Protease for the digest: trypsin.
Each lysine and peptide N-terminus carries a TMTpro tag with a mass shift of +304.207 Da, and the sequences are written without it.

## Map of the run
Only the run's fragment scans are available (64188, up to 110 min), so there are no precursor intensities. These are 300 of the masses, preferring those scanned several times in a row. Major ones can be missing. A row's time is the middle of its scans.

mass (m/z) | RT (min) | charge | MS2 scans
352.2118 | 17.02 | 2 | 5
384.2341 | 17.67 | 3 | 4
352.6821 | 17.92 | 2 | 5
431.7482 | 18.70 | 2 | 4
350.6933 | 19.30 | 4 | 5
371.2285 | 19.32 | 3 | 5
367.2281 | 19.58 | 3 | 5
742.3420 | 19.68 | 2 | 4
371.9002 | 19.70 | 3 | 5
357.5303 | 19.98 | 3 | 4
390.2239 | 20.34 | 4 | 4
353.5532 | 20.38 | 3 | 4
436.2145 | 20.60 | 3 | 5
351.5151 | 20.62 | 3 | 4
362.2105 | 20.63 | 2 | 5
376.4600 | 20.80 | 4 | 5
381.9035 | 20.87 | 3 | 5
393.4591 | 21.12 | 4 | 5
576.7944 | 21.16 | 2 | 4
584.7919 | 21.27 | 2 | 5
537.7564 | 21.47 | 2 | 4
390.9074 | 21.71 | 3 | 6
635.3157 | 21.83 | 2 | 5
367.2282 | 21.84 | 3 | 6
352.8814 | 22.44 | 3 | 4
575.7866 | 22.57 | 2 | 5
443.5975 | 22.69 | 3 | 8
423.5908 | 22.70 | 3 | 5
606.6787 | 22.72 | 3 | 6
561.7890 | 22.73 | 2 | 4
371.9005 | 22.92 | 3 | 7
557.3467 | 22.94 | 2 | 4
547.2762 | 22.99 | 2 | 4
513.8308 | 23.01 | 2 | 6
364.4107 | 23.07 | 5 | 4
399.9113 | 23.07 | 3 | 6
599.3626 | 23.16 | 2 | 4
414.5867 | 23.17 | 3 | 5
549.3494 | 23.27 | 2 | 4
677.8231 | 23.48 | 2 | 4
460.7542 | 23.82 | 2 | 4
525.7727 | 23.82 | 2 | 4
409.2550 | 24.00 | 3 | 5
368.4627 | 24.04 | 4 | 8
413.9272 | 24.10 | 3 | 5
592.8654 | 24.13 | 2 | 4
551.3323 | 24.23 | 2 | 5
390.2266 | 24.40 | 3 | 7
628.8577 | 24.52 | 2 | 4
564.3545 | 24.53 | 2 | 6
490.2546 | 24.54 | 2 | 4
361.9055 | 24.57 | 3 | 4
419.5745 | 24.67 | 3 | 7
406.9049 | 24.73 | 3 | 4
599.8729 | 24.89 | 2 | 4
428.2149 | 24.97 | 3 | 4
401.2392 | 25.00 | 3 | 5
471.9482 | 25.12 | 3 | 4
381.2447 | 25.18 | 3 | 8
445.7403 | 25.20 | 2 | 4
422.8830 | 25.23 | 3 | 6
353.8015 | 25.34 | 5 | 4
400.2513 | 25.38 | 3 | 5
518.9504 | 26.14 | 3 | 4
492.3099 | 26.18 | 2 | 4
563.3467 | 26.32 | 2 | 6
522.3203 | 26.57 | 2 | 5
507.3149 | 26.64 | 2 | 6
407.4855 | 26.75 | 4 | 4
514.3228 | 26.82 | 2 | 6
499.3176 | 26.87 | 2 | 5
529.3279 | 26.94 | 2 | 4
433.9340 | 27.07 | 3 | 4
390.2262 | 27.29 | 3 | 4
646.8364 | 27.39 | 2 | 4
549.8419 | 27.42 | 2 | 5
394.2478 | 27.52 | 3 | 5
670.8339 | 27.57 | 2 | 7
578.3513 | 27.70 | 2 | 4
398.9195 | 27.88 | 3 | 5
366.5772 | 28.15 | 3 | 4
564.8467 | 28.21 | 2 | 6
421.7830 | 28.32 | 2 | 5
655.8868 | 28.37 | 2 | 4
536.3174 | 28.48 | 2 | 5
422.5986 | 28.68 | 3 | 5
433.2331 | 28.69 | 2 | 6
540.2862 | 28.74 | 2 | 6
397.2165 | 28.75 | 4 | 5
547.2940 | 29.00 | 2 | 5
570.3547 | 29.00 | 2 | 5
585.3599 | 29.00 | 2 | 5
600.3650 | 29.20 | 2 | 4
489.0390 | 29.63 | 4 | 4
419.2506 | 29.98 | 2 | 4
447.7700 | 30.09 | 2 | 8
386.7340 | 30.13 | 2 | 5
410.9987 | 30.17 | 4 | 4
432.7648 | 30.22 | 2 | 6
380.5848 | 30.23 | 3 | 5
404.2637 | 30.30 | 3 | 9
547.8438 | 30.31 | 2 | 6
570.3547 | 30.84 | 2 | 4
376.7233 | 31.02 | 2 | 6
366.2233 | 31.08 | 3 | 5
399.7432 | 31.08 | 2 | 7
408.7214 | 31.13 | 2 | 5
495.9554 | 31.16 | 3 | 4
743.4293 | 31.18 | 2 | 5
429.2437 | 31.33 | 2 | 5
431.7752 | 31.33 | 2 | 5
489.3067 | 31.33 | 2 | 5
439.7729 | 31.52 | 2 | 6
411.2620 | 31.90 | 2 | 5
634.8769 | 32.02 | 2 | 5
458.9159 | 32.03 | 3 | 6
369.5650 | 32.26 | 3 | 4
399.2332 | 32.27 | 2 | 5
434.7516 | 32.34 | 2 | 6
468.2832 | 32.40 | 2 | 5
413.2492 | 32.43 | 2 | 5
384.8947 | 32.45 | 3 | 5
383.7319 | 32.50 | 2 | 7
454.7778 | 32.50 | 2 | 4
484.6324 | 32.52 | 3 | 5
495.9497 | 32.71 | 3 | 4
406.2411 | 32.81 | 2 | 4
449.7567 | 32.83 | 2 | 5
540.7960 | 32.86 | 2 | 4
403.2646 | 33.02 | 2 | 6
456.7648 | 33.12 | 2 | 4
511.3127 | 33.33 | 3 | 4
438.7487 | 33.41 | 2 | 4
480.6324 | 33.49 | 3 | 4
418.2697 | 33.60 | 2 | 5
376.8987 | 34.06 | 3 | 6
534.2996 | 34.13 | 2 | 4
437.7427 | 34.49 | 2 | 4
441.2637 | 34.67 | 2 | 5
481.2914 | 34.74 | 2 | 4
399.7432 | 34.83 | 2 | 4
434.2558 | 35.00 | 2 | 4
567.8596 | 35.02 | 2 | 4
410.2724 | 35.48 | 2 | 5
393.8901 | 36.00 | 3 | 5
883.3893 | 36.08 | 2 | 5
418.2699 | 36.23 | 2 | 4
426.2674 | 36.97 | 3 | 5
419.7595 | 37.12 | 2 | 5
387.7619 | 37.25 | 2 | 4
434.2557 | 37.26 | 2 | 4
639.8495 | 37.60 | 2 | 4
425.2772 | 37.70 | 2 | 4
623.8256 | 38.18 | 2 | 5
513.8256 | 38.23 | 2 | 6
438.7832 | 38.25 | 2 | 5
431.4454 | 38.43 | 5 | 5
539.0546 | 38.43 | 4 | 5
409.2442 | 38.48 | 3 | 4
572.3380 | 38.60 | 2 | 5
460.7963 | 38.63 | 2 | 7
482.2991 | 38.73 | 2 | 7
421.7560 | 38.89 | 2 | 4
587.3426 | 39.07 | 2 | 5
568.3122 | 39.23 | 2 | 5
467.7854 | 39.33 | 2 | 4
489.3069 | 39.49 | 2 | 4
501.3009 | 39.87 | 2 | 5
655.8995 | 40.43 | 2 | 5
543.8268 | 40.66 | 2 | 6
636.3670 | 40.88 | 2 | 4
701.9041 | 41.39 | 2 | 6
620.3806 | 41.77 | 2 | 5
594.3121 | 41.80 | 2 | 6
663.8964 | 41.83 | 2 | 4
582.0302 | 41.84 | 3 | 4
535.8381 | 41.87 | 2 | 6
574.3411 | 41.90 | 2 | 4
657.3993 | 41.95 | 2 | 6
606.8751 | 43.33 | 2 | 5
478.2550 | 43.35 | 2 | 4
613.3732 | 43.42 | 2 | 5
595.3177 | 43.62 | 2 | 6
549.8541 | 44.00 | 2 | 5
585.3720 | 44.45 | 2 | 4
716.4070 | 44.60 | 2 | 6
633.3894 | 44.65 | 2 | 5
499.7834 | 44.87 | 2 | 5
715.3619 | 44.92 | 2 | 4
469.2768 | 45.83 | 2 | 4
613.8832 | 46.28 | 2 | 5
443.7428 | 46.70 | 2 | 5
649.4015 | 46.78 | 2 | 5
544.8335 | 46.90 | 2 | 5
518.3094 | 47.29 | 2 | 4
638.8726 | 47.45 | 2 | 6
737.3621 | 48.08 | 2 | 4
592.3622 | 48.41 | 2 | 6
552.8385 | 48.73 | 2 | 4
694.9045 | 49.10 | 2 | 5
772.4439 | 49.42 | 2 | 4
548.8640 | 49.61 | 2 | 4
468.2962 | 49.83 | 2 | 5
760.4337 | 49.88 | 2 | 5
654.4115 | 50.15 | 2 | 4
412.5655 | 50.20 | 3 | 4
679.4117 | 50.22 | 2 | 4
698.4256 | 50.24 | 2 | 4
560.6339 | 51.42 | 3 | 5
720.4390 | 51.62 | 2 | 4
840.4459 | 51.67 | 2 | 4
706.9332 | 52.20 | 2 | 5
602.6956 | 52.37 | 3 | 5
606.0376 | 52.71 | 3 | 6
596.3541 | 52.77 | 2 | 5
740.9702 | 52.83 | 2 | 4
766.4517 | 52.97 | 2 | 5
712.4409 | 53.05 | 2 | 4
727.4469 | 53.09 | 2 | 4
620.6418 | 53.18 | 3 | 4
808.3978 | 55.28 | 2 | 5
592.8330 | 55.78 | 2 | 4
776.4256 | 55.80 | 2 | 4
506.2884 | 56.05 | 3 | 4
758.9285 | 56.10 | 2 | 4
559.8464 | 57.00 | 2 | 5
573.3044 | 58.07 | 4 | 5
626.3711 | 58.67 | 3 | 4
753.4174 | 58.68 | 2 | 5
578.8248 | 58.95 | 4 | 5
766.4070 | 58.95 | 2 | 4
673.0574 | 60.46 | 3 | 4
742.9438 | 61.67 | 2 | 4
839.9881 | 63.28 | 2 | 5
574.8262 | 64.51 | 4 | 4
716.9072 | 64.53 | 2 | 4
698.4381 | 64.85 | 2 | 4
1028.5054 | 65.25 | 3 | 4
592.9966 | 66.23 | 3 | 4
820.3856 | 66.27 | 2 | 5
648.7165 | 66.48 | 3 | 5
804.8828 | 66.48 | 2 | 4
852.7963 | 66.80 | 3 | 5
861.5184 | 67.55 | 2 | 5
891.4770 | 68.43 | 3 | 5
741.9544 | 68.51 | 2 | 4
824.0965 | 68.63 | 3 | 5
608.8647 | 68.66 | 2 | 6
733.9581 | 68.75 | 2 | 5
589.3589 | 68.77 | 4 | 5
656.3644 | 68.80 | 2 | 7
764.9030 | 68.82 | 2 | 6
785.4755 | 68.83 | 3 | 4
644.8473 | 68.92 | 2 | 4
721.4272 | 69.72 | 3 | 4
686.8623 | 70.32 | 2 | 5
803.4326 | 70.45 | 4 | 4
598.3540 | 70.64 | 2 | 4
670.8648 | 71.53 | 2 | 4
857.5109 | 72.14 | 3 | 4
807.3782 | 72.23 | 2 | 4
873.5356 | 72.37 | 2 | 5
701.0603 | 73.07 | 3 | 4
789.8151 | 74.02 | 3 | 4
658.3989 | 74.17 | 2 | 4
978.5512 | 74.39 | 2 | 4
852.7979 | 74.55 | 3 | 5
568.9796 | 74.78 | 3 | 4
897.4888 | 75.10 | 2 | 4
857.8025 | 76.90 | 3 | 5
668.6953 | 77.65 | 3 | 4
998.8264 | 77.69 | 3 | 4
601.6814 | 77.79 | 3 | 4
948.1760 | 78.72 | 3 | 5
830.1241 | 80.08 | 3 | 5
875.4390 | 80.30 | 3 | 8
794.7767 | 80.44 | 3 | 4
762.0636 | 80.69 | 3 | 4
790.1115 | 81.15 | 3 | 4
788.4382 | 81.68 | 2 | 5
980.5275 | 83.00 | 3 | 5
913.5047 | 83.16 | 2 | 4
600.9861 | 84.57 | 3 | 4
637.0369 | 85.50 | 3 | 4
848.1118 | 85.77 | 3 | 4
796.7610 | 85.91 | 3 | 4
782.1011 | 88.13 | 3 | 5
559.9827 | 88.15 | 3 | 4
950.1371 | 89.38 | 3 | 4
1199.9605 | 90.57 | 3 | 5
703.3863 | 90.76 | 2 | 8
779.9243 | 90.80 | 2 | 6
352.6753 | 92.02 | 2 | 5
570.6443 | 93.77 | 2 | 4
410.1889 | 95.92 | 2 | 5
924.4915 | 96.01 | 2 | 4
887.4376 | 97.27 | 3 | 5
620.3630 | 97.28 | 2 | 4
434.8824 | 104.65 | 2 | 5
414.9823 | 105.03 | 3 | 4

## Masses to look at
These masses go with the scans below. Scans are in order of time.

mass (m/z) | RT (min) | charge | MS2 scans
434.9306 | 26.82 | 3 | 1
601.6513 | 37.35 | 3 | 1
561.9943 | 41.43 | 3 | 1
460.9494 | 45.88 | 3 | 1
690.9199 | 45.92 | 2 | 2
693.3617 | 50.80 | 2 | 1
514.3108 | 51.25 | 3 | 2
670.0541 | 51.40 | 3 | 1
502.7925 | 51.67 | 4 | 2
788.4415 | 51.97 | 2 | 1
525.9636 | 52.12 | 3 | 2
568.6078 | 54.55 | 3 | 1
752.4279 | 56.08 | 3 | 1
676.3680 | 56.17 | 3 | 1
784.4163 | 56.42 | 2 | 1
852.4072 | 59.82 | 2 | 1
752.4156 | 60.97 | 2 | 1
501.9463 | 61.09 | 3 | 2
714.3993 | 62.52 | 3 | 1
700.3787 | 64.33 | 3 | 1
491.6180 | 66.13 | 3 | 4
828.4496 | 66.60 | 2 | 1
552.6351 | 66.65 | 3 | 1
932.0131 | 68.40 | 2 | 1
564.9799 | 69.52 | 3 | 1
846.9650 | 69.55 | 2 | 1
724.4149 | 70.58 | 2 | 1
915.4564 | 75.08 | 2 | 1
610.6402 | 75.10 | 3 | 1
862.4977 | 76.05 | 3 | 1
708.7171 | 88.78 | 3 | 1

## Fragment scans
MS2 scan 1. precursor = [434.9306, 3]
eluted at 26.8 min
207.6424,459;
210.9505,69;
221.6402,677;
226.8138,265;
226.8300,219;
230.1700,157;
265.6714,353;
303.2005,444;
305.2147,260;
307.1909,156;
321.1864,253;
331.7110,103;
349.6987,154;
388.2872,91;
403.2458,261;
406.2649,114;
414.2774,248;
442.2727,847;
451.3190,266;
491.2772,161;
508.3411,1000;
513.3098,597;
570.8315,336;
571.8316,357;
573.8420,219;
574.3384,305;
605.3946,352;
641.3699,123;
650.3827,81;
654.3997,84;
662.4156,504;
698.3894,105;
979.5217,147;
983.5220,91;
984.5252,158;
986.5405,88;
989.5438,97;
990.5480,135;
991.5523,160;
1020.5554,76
Putative IDs:
1) HAQGPGK 0.99
Ion assignments:
b1(2+) 221.6402
y3(2+) 303.2005
tag ion 305.2147
b3(2+) 321.1864
y4(2+) 331.7110
b4(2+) 349.6987
a1 414.2774
b1 442.2727
y1 451.3190
y2 508.3411
b2 513.3098
y3 605.3946
b3 641.3699
y4 662.4156
b4 698.3894

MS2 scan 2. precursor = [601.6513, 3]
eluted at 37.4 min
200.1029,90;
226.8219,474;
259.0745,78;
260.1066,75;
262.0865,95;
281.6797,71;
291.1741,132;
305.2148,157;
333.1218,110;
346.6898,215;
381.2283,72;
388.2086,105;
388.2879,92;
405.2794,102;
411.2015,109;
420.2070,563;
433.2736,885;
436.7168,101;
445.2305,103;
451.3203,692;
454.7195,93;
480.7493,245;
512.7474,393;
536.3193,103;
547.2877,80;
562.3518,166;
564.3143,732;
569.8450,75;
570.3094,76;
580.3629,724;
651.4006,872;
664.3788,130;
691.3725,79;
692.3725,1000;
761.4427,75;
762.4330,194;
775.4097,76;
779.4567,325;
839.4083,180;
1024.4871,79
Putative IDs:
1) QMQM(+15.99)NAQAEK 0.99
Ion assignments:
internal AQ 200.1029
internal MQ 260.1066
internal M(+15.99)N 262.0865
y2-18(2+) 281.6797
tag ion 305.2148
internal M(+15.99)NA 333.1218
y4-18(2+) 381.2283
a1 405.2794
b1 433.2736
y1 451.3203
a2 536.3193
b2-17 547.2877
y2-18 562.3518
b2 564.3143
y2 580.3629
y3 651.4006
a3 664.3788
b3 692.3725
y4-18 761.4427
y4-17 762.4330
b4-64 775.4097
y4 779.4567
b4 839.4083
b6 1024.4871

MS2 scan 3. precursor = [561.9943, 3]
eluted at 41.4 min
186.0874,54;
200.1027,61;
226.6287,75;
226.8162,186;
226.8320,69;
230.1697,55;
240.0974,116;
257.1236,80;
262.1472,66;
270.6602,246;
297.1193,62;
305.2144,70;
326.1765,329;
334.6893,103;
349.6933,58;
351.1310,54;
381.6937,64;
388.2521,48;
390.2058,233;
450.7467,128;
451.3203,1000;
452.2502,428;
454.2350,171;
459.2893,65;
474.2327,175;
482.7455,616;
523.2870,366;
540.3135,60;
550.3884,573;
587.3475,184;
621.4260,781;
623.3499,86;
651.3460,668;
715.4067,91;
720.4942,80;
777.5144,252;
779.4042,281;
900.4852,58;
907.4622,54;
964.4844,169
Putative IDs:
1) M(+15.99)AQQQGVAVK 0.99
Ion assignments:
internal QG 186.0874
internal AQ 200.1027
internal QQ 257.1236
tag ion 305.2144
y1 451.3203
b1 452.2502
b2-64 459.2893
b2 523.2870
y2 550.3884
b3-64 587.3475
y3 621.4260
a3 623.3499
b3 651.3460
b4-64 715.4067
y4 720.4942
y5 777.5144
b4 779.4042
b6-64 900.4852
b5 907.4622
b6 964.4844

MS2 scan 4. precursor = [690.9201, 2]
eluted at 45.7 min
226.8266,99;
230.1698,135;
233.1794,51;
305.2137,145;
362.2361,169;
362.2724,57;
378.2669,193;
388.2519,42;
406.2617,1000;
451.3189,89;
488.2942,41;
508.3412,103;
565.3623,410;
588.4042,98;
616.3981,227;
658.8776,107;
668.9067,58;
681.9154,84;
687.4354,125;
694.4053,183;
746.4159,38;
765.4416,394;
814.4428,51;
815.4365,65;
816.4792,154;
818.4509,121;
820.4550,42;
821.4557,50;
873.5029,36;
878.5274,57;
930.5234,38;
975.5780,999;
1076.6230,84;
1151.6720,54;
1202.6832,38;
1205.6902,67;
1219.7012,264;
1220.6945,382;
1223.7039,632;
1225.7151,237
Putative IDs:
1) TPIAEGGK 0.99
Ion assignments:
tag ion 305.2137
a1 378.2669
b1 406.2617
y1 451.3189
y7(2+) 488.2942
y2 508.3412
y3 565.3623
a3 588.4042
b3 616.3981
p-18(2+) 681.9154
b4 687.4354
y4 694.4053
y5 765.4416
b5 816.4792
b6 873.5029
y6 878.5274
b7 930.5234
y7 975.5780

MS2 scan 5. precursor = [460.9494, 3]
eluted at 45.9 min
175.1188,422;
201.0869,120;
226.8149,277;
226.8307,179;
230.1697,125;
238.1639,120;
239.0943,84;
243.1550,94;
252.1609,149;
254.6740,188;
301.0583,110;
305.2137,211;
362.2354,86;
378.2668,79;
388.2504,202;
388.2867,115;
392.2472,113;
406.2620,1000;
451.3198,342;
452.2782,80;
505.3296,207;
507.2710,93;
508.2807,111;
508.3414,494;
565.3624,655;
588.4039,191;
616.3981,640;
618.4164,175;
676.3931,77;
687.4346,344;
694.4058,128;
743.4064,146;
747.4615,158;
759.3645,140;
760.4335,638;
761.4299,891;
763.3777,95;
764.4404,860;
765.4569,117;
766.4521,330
Same neutral mass as scan 4, at another charge and at about the same time. The peaks in common include that scan's b1, b3, b4, y1, y2, y3 and y4.
Putative IDs:
1) TPIAEGGK 0.99
Ion assignments:
internal AE 201.0869
y2(2+) 254.6740
tag ion 305.2137
a1 378.2668
b1 406.2620
y1 451.3198
y2 508.3414
y3 565.3624
a3 588.4039
b3 616.3981
y4-18 676.3931
b4 687.4346
y4 694.4058

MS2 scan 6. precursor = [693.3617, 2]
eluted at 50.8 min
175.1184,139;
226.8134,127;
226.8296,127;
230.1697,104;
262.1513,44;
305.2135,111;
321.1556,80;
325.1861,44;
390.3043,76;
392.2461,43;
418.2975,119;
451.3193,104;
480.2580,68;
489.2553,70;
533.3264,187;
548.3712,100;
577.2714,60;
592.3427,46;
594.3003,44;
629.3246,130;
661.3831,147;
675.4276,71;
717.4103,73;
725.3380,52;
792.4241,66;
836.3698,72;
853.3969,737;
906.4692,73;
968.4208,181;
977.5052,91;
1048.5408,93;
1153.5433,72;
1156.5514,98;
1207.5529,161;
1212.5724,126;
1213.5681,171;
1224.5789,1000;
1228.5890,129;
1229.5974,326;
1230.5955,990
Putative IDs:
1) IDQMNAAYR 0.99
Ion assignments:
y1 175.1184
tag ion 305.2135
y2-17 321.1556
a1 390.3043
b1 418.2975
y4 480.2580
b2 533.3264
y5-17 577.2714
y5 594.3003
b3 661.3831
y6 725.3380
b4 792.4241
y7-17 836.3698
y7 853.3969
b5 906.4692
y8 968.4208
b6 977.5052
b7 1048.5408

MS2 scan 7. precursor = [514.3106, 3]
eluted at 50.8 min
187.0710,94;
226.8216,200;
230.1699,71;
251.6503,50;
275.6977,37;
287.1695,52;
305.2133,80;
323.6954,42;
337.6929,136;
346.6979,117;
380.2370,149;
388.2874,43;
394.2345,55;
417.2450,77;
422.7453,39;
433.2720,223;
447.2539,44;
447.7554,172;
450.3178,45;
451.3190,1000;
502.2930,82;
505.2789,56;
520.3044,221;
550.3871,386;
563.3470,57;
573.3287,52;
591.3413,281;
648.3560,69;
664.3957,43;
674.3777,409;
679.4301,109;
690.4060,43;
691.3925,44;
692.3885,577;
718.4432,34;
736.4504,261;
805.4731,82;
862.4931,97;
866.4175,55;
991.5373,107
Putative IDs:
1) QSATLGEVK 0.99
Ion assignments:
internal GE 187.0710
y2(2+) 275.6977
tag ion 305.2133
b1 433.2720
y1 451.3190
b2-18 502.2930
b2 520.3044
y2 550.3871
a3 563.3470
b3-18 573.3287
b3 591.3413
a4 664.3957
b4-18 674.3777
y3 679.4301
b4 692.3885
y4-18 718.4432
y4 736.4504
b5 805.4731
b6 862.4931
b7 991.5373

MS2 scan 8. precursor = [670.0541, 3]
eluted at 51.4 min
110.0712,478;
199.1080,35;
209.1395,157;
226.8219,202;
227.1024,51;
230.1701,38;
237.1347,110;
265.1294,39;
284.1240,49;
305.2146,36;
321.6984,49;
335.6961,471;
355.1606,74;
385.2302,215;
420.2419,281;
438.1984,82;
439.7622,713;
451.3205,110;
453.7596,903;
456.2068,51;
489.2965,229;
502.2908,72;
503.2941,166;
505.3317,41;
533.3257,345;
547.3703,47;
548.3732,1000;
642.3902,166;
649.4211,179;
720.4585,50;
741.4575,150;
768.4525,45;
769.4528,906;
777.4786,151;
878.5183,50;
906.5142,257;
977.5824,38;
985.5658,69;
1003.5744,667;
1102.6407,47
Putative IDs:
1) DIHVHVPEGATPK 0.99
Ion assignments:
immonium H 110.0712
internal TP 199.1080
internal HV-28 209.1395
internal PE 227.1024
internal HV 237.1347
internal PEG 284.1240
tag ion 305.2146
b3(2+) 335.6961
internal PEGA 355.1606
b4(2+) 385.2302
b1 420.2419
y1 451.3205
b5(2+) 453.7596
internal PEGAT 456.2068
y7(2+) 502.2908
b6(2+) 503.2941
a2 505.3317
b2 533.3257
y2 548.3732
a3 642.3902
y3 649.4211
y4 720.4585
a4 741.4575
b4 769.4528
y5 777.4786
a5 878.5183
b5 906.5142
y7-18 985.5658
y7 1003.5744
b7 1102.6407

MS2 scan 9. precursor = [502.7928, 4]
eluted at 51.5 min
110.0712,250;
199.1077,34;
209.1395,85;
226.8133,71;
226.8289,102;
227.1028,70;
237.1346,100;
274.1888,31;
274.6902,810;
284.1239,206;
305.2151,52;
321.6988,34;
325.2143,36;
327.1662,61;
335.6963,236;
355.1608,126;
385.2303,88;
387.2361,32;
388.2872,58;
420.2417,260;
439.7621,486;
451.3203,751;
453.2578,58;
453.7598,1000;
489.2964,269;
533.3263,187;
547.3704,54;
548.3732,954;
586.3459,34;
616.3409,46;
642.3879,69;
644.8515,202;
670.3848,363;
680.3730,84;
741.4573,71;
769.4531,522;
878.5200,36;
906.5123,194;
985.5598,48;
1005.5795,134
Same neutral mass as scan 8, at another charge and at about the same time. Shared peaks include that scan's b2, b3(2+), b4, b4(2+), b5, b5(2+), y1 and y2.
Putative IDs:
1) DIHVHVPEGATPK 0.90
2) DIHVHVEPGATPK 0.05
The order of two neighbouring residues is in doubt.
Ion assignments for the first candidate:
immonium H 110.0712
internal TP 199.1077
internal HV-28 209.1395
internal PE 227.1028
internal HV 237.1346
y2(2+) 274.6902
internal PEG 284.1239
tag ion 305.2151
y3(2+) 325.2143
internal GATP 327.1662
b3(2+) 335.6963
internal PEGA 355.1608
b4(2+) 385.2303
b1 420.2417
y1 451.3203
b5(2+) 453.7598
b2 533.3263
y2 548.3732
b8(2+) 616.3409
a3 642.3879
b9(2+) 644.8515
b3 670.3848
b10(2+) 680.3730
a4 741.4573
b4 769.4531
a5 878.5200
b5 906.5123
y7-18 985.5598
b6 1005.5795

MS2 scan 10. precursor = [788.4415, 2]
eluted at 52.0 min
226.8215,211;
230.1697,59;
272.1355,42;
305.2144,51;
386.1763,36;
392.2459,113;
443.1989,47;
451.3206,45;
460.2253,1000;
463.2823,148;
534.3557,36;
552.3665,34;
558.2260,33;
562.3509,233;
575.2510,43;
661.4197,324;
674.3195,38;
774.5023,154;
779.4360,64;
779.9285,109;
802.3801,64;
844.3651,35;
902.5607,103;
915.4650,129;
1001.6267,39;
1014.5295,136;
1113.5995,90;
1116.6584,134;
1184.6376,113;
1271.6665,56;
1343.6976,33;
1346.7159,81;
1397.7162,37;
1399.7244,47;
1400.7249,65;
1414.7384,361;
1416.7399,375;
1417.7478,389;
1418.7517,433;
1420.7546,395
Putative IDs:
1) SAVVIQVDGNNR 0.99
Ion assignments:
y2-17 272.1355
tag ion 305.2144
y3-17 386.1763
b1 392.2459
y4-17 443.1989
y4 460.2253
b2 463.2823
a3 534.3557
y5-17 558.2260
b3 562.3509
y5 575.2510
b4 661.4197
y6 674.3195
b5 774.5023
p-18(2+) 779.4360
p-17(2+) 779.9285
y7 802.3801
b6 902.5607
y8 915.4650
b7 1001.6267
y9 1014.5295
y10 1113.5995
b8 1116.6584
y11 1184.6376

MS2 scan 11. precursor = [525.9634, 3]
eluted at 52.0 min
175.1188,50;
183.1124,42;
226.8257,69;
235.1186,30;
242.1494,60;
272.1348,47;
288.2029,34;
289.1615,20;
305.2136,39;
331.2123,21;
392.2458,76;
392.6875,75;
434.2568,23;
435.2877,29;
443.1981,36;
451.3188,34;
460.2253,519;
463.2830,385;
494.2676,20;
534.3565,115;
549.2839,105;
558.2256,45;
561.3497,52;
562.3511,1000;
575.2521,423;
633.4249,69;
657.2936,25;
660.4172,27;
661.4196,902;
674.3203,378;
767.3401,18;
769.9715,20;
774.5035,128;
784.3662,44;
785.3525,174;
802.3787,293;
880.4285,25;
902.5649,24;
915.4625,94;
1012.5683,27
Same neutral mass as scan 10, in a different charge state and at about the same time. The peaks in common include scan 10's b4, b5, b6, y4, y5, y6, y7 and y8.
Putative IDs:
1) SAVVIQVDGNNR 0.99
Ion assignments:
y1 175.1188
internal IQ 242.1494
y2-17 272.1348
y2 289.1615
tag ion 305.2136
b1 392.2458
y7-18(2+) 392.6875
a2 435.2877
y4-17 443.1981
y4 460.2253
b2 463.2830
a3 534.3565
y5-17 558.2256
b3 562.3511
y5 575.2521
a4 633.4249
y6-17 657.2936
b4 661.4196
y6 674.3203
b5 774.5035
y7-18 784.3662
y7-17 785.3525
y7 802.3787
b6 902.5649
y8 915.4625

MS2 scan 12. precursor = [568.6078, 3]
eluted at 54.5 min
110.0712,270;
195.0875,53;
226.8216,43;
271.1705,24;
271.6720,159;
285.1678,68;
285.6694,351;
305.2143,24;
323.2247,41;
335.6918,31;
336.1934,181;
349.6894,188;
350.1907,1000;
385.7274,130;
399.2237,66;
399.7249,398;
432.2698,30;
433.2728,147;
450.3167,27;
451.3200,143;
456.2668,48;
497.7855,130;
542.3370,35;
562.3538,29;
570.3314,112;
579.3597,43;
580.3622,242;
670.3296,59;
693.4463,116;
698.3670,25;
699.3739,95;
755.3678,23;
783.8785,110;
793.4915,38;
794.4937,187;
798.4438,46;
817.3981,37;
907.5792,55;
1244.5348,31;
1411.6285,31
Putative IDs:
1) HGDDSAFGAYFGR 0.60
Ion assignments:
immonium H 110.0712
tag ion 305.2143
y6 670.3296
y7 817.3981
y12-18 1244.5348
Likely interfering peptide: AGHEVITIEK, charge 3, m/z 569.01; its peaks: b2 433.2728, y1 451.3200, b3 570.3314, y2 580.3622, y3 693.4463, b4 699.3739, y4 794.4937, b5 798.4438, y5 907.5792

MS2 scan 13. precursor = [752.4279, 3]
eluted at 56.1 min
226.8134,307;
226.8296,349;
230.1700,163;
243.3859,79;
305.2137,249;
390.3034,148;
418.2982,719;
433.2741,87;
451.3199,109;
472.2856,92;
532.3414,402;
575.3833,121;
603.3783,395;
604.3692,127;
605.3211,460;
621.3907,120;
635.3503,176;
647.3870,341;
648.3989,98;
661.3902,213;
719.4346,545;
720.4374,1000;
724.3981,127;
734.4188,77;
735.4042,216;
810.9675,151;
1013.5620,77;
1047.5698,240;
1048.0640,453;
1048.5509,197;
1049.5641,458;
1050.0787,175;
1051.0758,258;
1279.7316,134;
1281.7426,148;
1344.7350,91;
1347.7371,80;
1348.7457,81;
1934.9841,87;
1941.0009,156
Putative IDs:
1) QENKVNVAEYPSLR 0.90
Ion assignments:
tag ion 305.2137
b1 433.2741
y4 472.2856
b5(2+) 604.3692
y5 635.3503
b6(2+) 661.3902
b9(2+) 810.9675
y9 1048.5509

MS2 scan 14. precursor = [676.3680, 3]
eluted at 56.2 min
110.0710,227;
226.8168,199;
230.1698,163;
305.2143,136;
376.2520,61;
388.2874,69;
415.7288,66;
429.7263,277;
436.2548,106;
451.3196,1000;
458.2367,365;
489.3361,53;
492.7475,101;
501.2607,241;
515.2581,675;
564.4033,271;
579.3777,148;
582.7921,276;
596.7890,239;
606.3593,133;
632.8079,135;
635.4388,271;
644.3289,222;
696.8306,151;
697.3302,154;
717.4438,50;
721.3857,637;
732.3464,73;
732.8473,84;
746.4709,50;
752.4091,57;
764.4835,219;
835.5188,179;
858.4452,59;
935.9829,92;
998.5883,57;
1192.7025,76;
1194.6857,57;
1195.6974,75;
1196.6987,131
Putative IDs:
1) MAVDHGNYAEAIK 0.99
Ion assignments:
immonium H 110.0710
tag ion 305.2143
b5(2+) 429.7263
b1 436.2548
y1 451.3196
b6(2+) 458.2367
b7(2+) 515.2581
y2 564.4033
b8(2+) 596.7890
b3 606.3593
y3 635.4388
b10(2+) 696.8306
b10(2+) M+1 697.3302
b4 721.3857
b11(2+) 732.3464
b11(2+) M+1 732.8473
y4-18 746.4709
y4 764.4835
y5 835.5188
b5 858.4452
y6 998.5883

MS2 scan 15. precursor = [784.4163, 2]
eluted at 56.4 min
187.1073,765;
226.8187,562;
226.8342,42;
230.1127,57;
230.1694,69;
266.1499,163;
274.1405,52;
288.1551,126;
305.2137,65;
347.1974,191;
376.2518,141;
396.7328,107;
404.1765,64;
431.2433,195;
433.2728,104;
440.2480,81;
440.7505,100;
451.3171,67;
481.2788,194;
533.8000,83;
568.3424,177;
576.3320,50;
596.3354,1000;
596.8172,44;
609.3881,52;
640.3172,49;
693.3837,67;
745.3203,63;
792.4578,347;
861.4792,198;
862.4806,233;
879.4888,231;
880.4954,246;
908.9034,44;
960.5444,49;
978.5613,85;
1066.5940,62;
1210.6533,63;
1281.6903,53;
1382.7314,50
Putative IDs:
1) AGYPVSVSSGATPA 0.99
Ion assignments:
y2 187.1073
internal GAT 230.1127
internal SVS 274.1405
y3 288.1551
tag ion 305.2137
b1 376.2518
b2 433.2728
a3 568.3424
b3 596.3354
b4 693.3837
b5 792.4578
b6-18 861.4792
b6 879.4888
b6 M+1 880.4954
b7-18 960.5444
b7 978.5613

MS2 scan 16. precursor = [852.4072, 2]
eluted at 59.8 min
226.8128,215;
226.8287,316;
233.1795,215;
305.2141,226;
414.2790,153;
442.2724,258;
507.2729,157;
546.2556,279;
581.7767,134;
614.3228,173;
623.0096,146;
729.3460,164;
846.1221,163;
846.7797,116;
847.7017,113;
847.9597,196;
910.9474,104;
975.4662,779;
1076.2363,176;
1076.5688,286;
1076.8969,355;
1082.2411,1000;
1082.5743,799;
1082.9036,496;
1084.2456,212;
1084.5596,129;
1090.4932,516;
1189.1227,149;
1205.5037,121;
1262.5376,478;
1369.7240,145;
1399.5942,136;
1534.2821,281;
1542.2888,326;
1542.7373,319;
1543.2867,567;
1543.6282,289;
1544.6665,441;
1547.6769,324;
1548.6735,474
Putative IDs:
1) HGDDSAFGAYFGR 0.99
Ion assignments:
tag ion 305.2141
a1 414.2790
b1 442.2724
b8(2+) 546.2556
b9(2+) 581.7767
b3 614.3228
b4 729.3460
y9 975.4662
y10 1090.4932
y12 1262.5376

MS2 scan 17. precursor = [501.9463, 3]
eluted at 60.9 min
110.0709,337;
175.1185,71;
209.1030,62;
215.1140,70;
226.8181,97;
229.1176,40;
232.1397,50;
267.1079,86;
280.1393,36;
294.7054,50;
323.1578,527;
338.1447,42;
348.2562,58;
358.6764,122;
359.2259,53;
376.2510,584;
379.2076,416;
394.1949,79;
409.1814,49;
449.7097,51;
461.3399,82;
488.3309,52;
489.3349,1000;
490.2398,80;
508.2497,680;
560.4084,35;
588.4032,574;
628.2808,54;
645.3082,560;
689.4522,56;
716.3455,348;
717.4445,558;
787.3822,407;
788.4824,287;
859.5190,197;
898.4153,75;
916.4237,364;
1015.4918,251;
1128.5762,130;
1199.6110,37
Putative IDs:
1) AIVEAAHEFGR 0.99
Ion assignments:
immonium H 110.0709
y1 175.1185
internal AH 209.1030
y2-17 215.1140
internal VE 229.1176
y2 232.1397
internal HE 267.1079
internal AAH 280.1393
y5(2+) 323.1578
internal AHE 338.1447
a1 348.2562
y6(2+) 358.6764
b1 376.2510
y3 379.2076
y7(2+) 394.1949
internal EAAH 409.1814
y8-18(2+) 449.7097
a2 461.3399
b2 489.3349
y4-18 490.2398
y4 508.2497
a3 560.4084
b3 588.4032
y5-17 628.2808
y5 645.3082
a4 689.4522
y6 716.3455
b4 717.4445
y7 787.3822
b5 788.4824
b6 859.5190
y8-18 898.4153
y8 916.4237
y9 1015.4918
y10 1128.5762

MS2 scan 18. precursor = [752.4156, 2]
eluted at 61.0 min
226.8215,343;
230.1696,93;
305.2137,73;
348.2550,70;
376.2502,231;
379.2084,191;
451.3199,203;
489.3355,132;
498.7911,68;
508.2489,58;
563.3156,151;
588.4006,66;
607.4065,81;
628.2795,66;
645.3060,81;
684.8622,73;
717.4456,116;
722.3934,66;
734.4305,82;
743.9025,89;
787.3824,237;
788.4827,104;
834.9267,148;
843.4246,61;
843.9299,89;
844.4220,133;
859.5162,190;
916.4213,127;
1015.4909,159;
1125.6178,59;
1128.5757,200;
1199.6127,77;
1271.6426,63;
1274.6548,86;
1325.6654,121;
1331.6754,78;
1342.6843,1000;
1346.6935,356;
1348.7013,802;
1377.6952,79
Same neutral mass as scan 17, at another charge and at about the same time. Recurring here: scan 17's b6, y3, y4, y5, y7, y8, y9 and y10.
Putative IDs:
1) AIVEAAHEFGR 0.99
Ion assignments:
tag ion 305.2137
a1 348.2550
b1 376.2502
y3 379.2084
b2 489.3355
b7(2+) 498.7911
y4 508.2489
b8(2+) 563.3156
b3 588.4006
y5-17 628.2795
y5 645.3060
b4 717.4456
p-17(2+) 743.9025
y7 787.3824
b5 788.4827
b6 859.5162
y8 916.4213
y9 1015.4909
b8 1125.6178
y10 1128.5757

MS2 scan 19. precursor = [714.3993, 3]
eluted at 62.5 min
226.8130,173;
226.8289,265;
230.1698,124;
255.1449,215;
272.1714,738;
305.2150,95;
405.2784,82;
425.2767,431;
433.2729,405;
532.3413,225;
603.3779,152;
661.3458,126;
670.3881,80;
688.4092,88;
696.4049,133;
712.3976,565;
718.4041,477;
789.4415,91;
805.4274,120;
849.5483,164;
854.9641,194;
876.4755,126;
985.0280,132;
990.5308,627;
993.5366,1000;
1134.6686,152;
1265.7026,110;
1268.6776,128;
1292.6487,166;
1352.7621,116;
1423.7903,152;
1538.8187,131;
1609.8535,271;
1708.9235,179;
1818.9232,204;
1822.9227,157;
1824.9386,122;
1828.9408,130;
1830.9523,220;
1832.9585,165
Putative IDs:
1) QVADASMGLDKIER 0.99
Ion assignments:
tag ion 305.2150
a1 405.2784
y4(2+) 425.2767
b1 433.2729
b2 532.3413
b3 603.3779
y10(2+) 712.3976
b4 718.4041
b5 789.4415
y12(2+) 805.4274
y4 849.5483
y13(2+) 854.9641
b6 876.4755
b10 1292.6487
y9 1352.7621
y10 1423.7903
y11 1538.8187
y12 1609.8535
y13 1708.9235

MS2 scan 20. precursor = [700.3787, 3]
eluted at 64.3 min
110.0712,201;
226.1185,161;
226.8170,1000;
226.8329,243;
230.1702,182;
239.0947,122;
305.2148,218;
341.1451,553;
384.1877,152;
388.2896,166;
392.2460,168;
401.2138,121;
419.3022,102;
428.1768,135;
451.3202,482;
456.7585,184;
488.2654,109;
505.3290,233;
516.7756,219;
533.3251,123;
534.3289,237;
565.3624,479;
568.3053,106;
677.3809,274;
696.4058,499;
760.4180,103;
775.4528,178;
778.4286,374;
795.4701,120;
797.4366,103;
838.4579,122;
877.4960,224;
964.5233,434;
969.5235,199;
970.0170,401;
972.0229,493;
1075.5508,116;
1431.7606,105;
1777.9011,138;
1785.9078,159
Putative IDs:
1) SIGN(+0.98)TVSPQDVMNK 0.98
Ion assignments:
tag ion 305.2148
internal PQD 341.1451
b1 392.2460
internal SPQD 428.1768
y1 451.3202
b2 505.3290
y2 565.3624
y7(2+) 568.3053
b4 677.3809
y3 696.4058
b5-18 760.4180
b5 778.4286
y4 795.4701
b6 877.4960
b7 964.5233

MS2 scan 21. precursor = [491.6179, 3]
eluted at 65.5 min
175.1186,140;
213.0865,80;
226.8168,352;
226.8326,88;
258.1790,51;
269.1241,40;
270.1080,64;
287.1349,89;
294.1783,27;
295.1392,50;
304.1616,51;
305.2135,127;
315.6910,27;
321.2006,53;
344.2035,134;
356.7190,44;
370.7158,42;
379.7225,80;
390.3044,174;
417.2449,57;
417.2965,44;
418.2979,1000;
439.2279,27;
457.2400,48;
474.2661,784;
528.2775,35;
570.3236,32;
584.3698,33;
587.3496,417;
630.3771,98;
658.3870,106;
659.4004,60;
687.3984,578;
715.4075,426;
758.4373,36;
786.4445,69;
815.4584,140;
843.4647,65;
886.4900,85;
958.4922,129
Putative IDs: unknown

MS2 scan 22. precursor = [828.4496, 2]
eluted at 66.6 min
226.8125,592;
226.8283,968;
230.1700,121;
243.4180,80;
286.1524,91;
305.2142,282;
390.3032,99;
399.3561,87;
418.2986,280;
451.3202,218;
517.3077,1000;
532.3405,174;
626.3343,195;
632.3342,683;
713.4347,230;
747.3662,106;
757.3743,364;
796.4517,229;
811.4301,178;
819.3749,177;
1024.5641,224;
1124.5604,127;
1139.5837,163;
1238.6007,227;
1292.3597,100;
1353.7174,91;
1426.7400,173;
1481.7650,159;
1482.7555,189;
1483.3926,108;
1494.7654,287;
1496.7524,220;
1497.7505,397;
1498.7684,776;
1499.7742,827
Putative IDs:
1) LNYTIDDTLQR 0.99
Ion assignments:
y2-17 286.1524
tag ion 305.2142
a1 390.3032
b1 418.2986
y4 517.3077
b2 532.3405
y5 632.3342
y6 747.3662
b4 796.4517
b6 1024.5641
y9 1124.5604
b7 1139.5837
y10 1238.6007
b9 1353.7174
b10 1481.7650

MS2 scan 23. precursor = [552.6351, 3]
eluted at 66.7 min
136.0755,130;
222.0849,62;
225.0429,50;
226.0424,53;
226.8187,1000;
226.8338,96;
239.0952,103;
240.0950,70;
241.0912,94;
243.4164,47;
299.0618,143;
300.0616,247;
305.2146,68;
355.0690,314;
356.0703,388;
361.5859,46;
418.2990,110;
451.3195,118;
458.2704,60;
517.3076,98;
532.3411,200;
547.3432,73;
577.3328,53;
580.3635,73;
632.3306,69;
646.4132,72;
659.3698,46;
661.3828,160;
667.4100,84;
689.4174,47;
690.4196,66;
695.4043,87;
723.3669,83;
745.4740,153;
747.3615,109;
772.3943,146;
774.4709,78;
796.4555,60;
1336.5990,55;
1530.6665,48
The same neutral mass as scan 22, at another charge and at about the same time. The peaks in common include that scan's b1, b2, b4, y4, y5 and y6.
Putative IDs:
1) LNYTIDDTLQR 0.99
Ion assignments:
immonium Y 136.0755
tag ion 305.2146
b1 418.2990
y4 517.3076
b2 532.3411
y5 632.3306
a3 667.4100
b3 695.4043
y6 747.3615
b4 796.4555

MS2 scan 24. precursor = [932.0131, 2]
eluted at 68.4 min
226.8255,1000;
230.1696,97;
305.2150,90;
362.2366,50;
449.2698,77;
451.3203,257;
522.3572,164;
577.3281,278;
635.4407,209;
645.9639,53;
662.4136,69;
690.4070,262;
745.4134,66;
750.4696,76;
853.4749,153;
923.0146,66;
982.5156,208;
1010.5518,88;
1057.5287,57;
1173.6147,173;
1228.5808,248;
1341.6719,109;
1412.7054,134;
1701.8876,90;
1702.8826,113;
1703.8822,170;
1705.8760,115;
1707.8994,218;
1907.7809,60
Putative IDs:
1) GSQIYEMDLAK 0.99
Ion assignments:
tag ion 305.2150
b1 362.2366
b2 449.2698
y1 451.3203
y2 522.3572
b3 577.3281
y3 635.4407
a4 662.4136
b4 690.4070
y4 750.4696
b5 853.4749
p-18(2+) 923.0146
b6 982.5156
y6 1010.5518
y7 1173.6147
b8 1228.5808
b9 1341.6719
b10 1412.7054

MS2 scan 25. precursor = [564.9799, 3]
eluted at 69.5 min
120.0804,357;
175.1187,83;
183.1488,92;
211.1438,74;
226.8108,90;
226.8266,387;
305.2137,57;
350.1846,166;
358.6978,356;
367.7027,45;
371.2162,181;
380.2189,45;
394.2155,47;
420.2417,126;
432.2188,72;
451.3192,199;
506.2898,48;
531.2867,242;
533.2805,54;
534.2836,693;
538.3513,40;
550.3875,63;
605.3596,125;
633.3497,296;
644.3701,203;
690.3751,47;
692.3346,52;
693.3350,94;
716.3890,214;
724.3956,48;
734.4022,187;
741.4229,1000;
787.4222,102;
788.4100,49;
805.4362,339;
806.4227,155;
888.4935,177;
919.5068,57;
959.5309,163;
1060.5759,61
Putative IDs:
1) DNVTAFPLVQER 0.99
Ion assignments:
immonium F 120.0804
y1 175.1187
internal PL-28 183.1488
internal PL 211.1438
tag ion 305.2137
y6(2+) 371.2162
b1 420.2417
y3 432.2188
a2 506.2898
y4 531.2867
b2 534.2836
a3 605.3596
b3 633.3497
y5 644.3701
b4-18 716.3890
y6-17 724.3956
b4 734.4022
y6 741.4229
b5-18 787.4222
b5-17 788.4100
b5 805.4362
y7 888.4935
y8 959.5309
y9 1060.5759

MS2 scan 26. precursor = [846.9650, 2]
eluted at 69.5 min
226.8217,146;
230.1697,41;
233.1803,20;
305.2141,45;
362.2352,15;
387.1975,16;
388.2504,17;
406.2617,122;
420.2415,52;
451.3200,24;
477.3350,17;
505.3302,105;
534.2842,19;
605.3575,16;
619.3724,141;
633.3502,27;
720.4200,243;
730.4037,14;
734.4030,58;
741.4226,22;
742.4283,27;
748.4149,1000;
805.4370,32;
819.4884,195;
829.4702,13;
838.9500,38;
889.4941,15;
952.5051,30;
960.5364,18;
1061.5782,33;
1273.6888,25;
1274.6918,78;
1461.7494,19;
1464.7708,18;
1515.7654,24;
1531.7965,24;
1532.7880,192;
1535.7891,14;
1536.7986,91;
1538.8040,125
The same neutral mass as scan 25, in a different charge state and at about the same time. Recurring here: scan 25's b1, b2, b3, b4, b5 and y6.
Putative IDs:
1) DNVTAFPLVQER 0.90
Ion assignments:
tag ion 305.2141
b1 420.2415
b2 534.2842
a3 605.3575
b3 633.3502
b4 734.4030
y6 741.4226
b5 805.4370
b6 952.5051
y11 1273.6888

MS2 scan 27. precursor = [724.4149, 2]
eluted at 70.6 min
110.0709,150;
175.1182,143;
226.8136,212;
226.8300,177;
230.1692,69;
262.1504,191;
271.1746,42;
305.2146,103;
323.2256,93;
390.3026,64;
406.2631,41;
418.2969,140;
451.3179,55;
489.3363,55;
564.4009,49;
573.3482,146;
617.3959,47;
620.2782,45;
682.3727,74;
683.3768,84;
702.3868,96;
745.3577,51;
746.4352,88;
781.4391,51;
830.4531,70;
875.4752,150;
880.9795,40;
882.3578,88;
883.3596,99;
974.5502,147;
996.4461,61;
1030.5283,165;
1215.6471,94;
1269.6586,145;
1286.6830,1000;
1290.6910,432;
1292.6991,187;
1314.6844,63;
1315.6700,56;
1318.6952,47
Putative IDs:
1) LAQEEVWIR 0.99
Ion assignments:
y1 175.1182
y2-17 271.1746
tag ion 305.2146
a1 390.3026
b1 418.2969
b2 489.3363
y4 573.3482
b3 617.3959
y5 702.3868
b4 746.4352
b5 875.4752
b6 974.5502
y8 1030.5283

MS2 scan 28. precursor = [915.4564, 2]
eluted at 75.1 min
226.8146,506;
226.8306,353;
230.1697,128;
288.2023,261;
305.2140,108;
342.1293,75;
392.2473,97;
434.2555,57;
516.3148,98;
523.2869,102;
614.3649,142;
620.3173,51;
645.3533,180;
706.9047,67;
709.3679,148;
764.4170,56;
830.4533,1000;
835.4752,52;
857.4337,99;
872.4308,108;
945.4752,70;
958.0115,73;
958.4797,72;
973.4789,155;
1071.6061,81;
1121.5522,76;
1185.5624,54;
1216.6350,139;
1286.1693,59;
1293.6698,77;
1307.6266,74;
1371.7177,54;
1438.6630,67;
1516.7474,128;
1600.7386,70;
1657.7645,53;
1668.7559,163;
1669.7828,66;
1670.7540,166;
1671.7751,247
Putative IDs:
1) SMWYTPDEVEIR 0.99
Ion assignments:
y2 288.2023
tag ion 305.2140
internal PDE 342.1293
b1 392.2473
y4 516.3148
b2 523.2869
y5 645.3533
b3 709.3679
y7 857.4337
b4 872.4308
y8 958.4797
b5 973.4789
y9 1121.5522
b7 1185.5624
y10 1307.6266
y11 1438.6630
Likely interfering peptide: EFKVDGQDGITDPIGMSGIR, charge 3, m/z 915.16; its peaks: y6 620.3173, y8 830.4533, y12 1216.6350, y15 1516.7474

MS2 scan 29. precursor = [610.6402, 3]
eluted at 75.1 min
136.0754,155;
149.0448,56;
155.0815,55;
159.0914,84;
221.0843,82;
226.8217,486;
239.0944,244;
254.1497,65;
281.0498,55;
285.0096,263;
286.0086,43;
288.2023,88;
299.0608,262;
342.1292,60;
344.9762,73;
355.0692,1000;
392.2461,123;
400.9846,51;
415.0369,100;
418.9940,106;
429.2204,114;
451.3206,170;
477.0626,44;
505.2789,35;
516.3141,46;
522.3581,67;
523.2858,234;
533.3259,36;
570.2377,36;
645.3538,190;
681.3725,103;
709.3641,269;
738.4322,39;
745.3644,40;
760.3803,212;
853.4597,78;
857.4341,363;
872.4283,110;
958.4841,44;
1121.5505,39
The same neutral mass as scan 28, at another charge and at about the same time. Recurring here: scan 28's b3, b4, y2, y4, y5, y7, y8 and y9.
Putative IDs:
1) SMWYTPDEVEIR 0.99
Ion assignments:
immonium Y 136.0754
immonium W 159.0914
y2 288.2023
internal PDE 342.1292
b1 392.2461
y7(2+) 429.2204
b2-18 505.2789
y4 516.3141
b2 523.2858
internal PDEVE 570.2377
y5 645.3538
a3 681.3725
b3 709.3641
y6 760.3803
y7 857.4341
b4 872.4283
y8 958.4841
y9 1121.5505

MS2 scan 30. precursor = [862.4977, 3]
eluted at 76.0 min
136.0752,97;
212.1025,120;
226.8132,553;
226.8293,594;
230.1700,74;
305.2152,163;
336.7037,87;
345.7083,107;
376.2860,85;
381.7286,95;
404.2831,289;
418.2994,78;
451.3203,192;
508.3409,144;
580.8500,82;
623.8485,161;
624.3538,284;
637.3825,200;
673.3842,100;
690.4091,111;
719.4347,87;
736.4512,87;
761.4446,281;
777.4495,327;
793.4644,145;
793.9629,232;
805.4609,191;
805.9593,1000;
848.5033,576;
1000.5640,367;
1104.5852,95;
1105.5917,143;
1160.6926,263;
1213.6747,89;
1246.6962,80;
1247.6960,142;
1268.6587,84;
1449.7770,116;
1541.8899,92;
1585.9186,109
Putative IDs:
1) VGPDVLDPNLTPEVVKER 0.90
Ion assignments:
tag ion 305.2152
a1 376.2860
b1 404.2831
y7(2+) 580.8500
b4 673.3842
y3-17 719.4347
y11(2+) 793.4644
y11(2+) M+1 793.9629
b7 1000.5640
y7 1160.6926
y11 1585.9186

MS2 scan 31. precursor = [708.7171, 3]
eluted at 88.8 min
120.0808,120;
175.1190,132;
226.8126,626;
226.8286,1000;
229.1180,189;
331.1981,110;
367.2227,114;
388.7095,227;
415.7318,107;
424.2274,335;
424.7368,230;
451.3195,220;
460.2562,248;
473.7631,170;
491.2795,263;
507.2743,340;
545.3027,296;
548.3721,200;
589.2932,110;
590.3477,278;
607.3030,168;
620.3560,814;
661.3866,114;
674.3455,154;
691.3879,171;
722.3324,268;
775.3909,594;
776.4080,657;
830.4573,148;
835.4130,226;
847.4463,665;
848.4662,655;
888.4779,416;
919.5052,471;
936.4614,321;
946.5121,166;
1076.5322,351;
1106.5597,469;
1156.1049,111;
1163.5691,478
Putative IDs:
1) SDILN(+0.98)AVGITLDETTTR 0.99
Ion assignments:
y1 175.1190
b2 507.2743
y5-18 589.2932
y5 607.3030
b3 620.3560
y6 722.3324
b5-18 830.4573
y7 835.4130
b5 848.4662
b6 919.5052
y8 936.4614
y10 1106.5597

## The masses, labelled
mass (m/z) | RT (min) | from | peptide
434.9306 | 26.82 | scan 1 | HAQGPGK
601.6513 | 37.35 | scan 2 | QMQM(+15.99)NAQAEK
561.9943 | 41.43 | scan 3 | M(+15.99)AQQQGVAVK
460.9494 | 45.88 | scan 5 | TPIAEGGK
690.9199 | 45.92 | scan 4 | TPIAEGGK
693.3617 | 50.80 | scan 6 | IDQMNAAYR
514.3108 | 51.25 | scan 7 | QSATLGEVK
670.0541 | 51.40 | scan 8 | DIHVHVPEGATPK
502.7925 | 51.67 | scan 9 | DIHVHVPEGATPK
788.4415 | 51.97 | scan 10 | SAVVIQVDGNNR
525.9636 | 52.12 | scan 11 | SAVVIQVDGNNR
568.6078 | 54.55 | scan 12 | HGDDSAFGAYFGR (uncertain)
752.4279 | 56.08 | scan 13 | QENKVNVAEYPSLR
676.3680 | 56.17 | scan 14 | MAVDHGNYAEAIK
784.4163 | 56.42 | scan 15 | AGYPVSVSSGATPA
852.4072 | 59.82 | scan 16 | HGDDSAFGAYFGR
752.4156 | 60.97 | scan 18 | AIVEAAHEFGR
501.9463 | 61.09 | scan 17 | AIVEAAHEFGR
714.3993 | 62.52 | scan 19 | QVADASMGLDKIER
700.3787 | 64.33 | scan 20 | SIGN(+0.98)TVSPQDVMNK
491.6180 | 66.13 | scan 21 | unknown
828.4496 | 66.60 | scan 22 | LNYTIDDTLQR
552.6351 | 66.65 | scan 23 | LNYTIDDTLQR
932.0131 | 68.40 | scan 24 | GSQIYEMDLAK
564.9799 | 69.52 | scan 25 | DNVTAFPLVQER
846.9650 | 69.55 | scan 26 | DNVTAFPLVQER
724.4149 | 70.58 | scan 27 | LAQEEVWIR
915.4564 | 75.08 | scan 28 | SMWYTPDEVEIR
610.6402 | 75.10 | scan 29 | SMWYTPDEVEIR
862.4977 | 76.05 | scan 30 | VGPDVLDPNLTPEVVKER
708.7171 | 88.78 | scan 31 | SDILN(+0.98)AVGITLDETTTR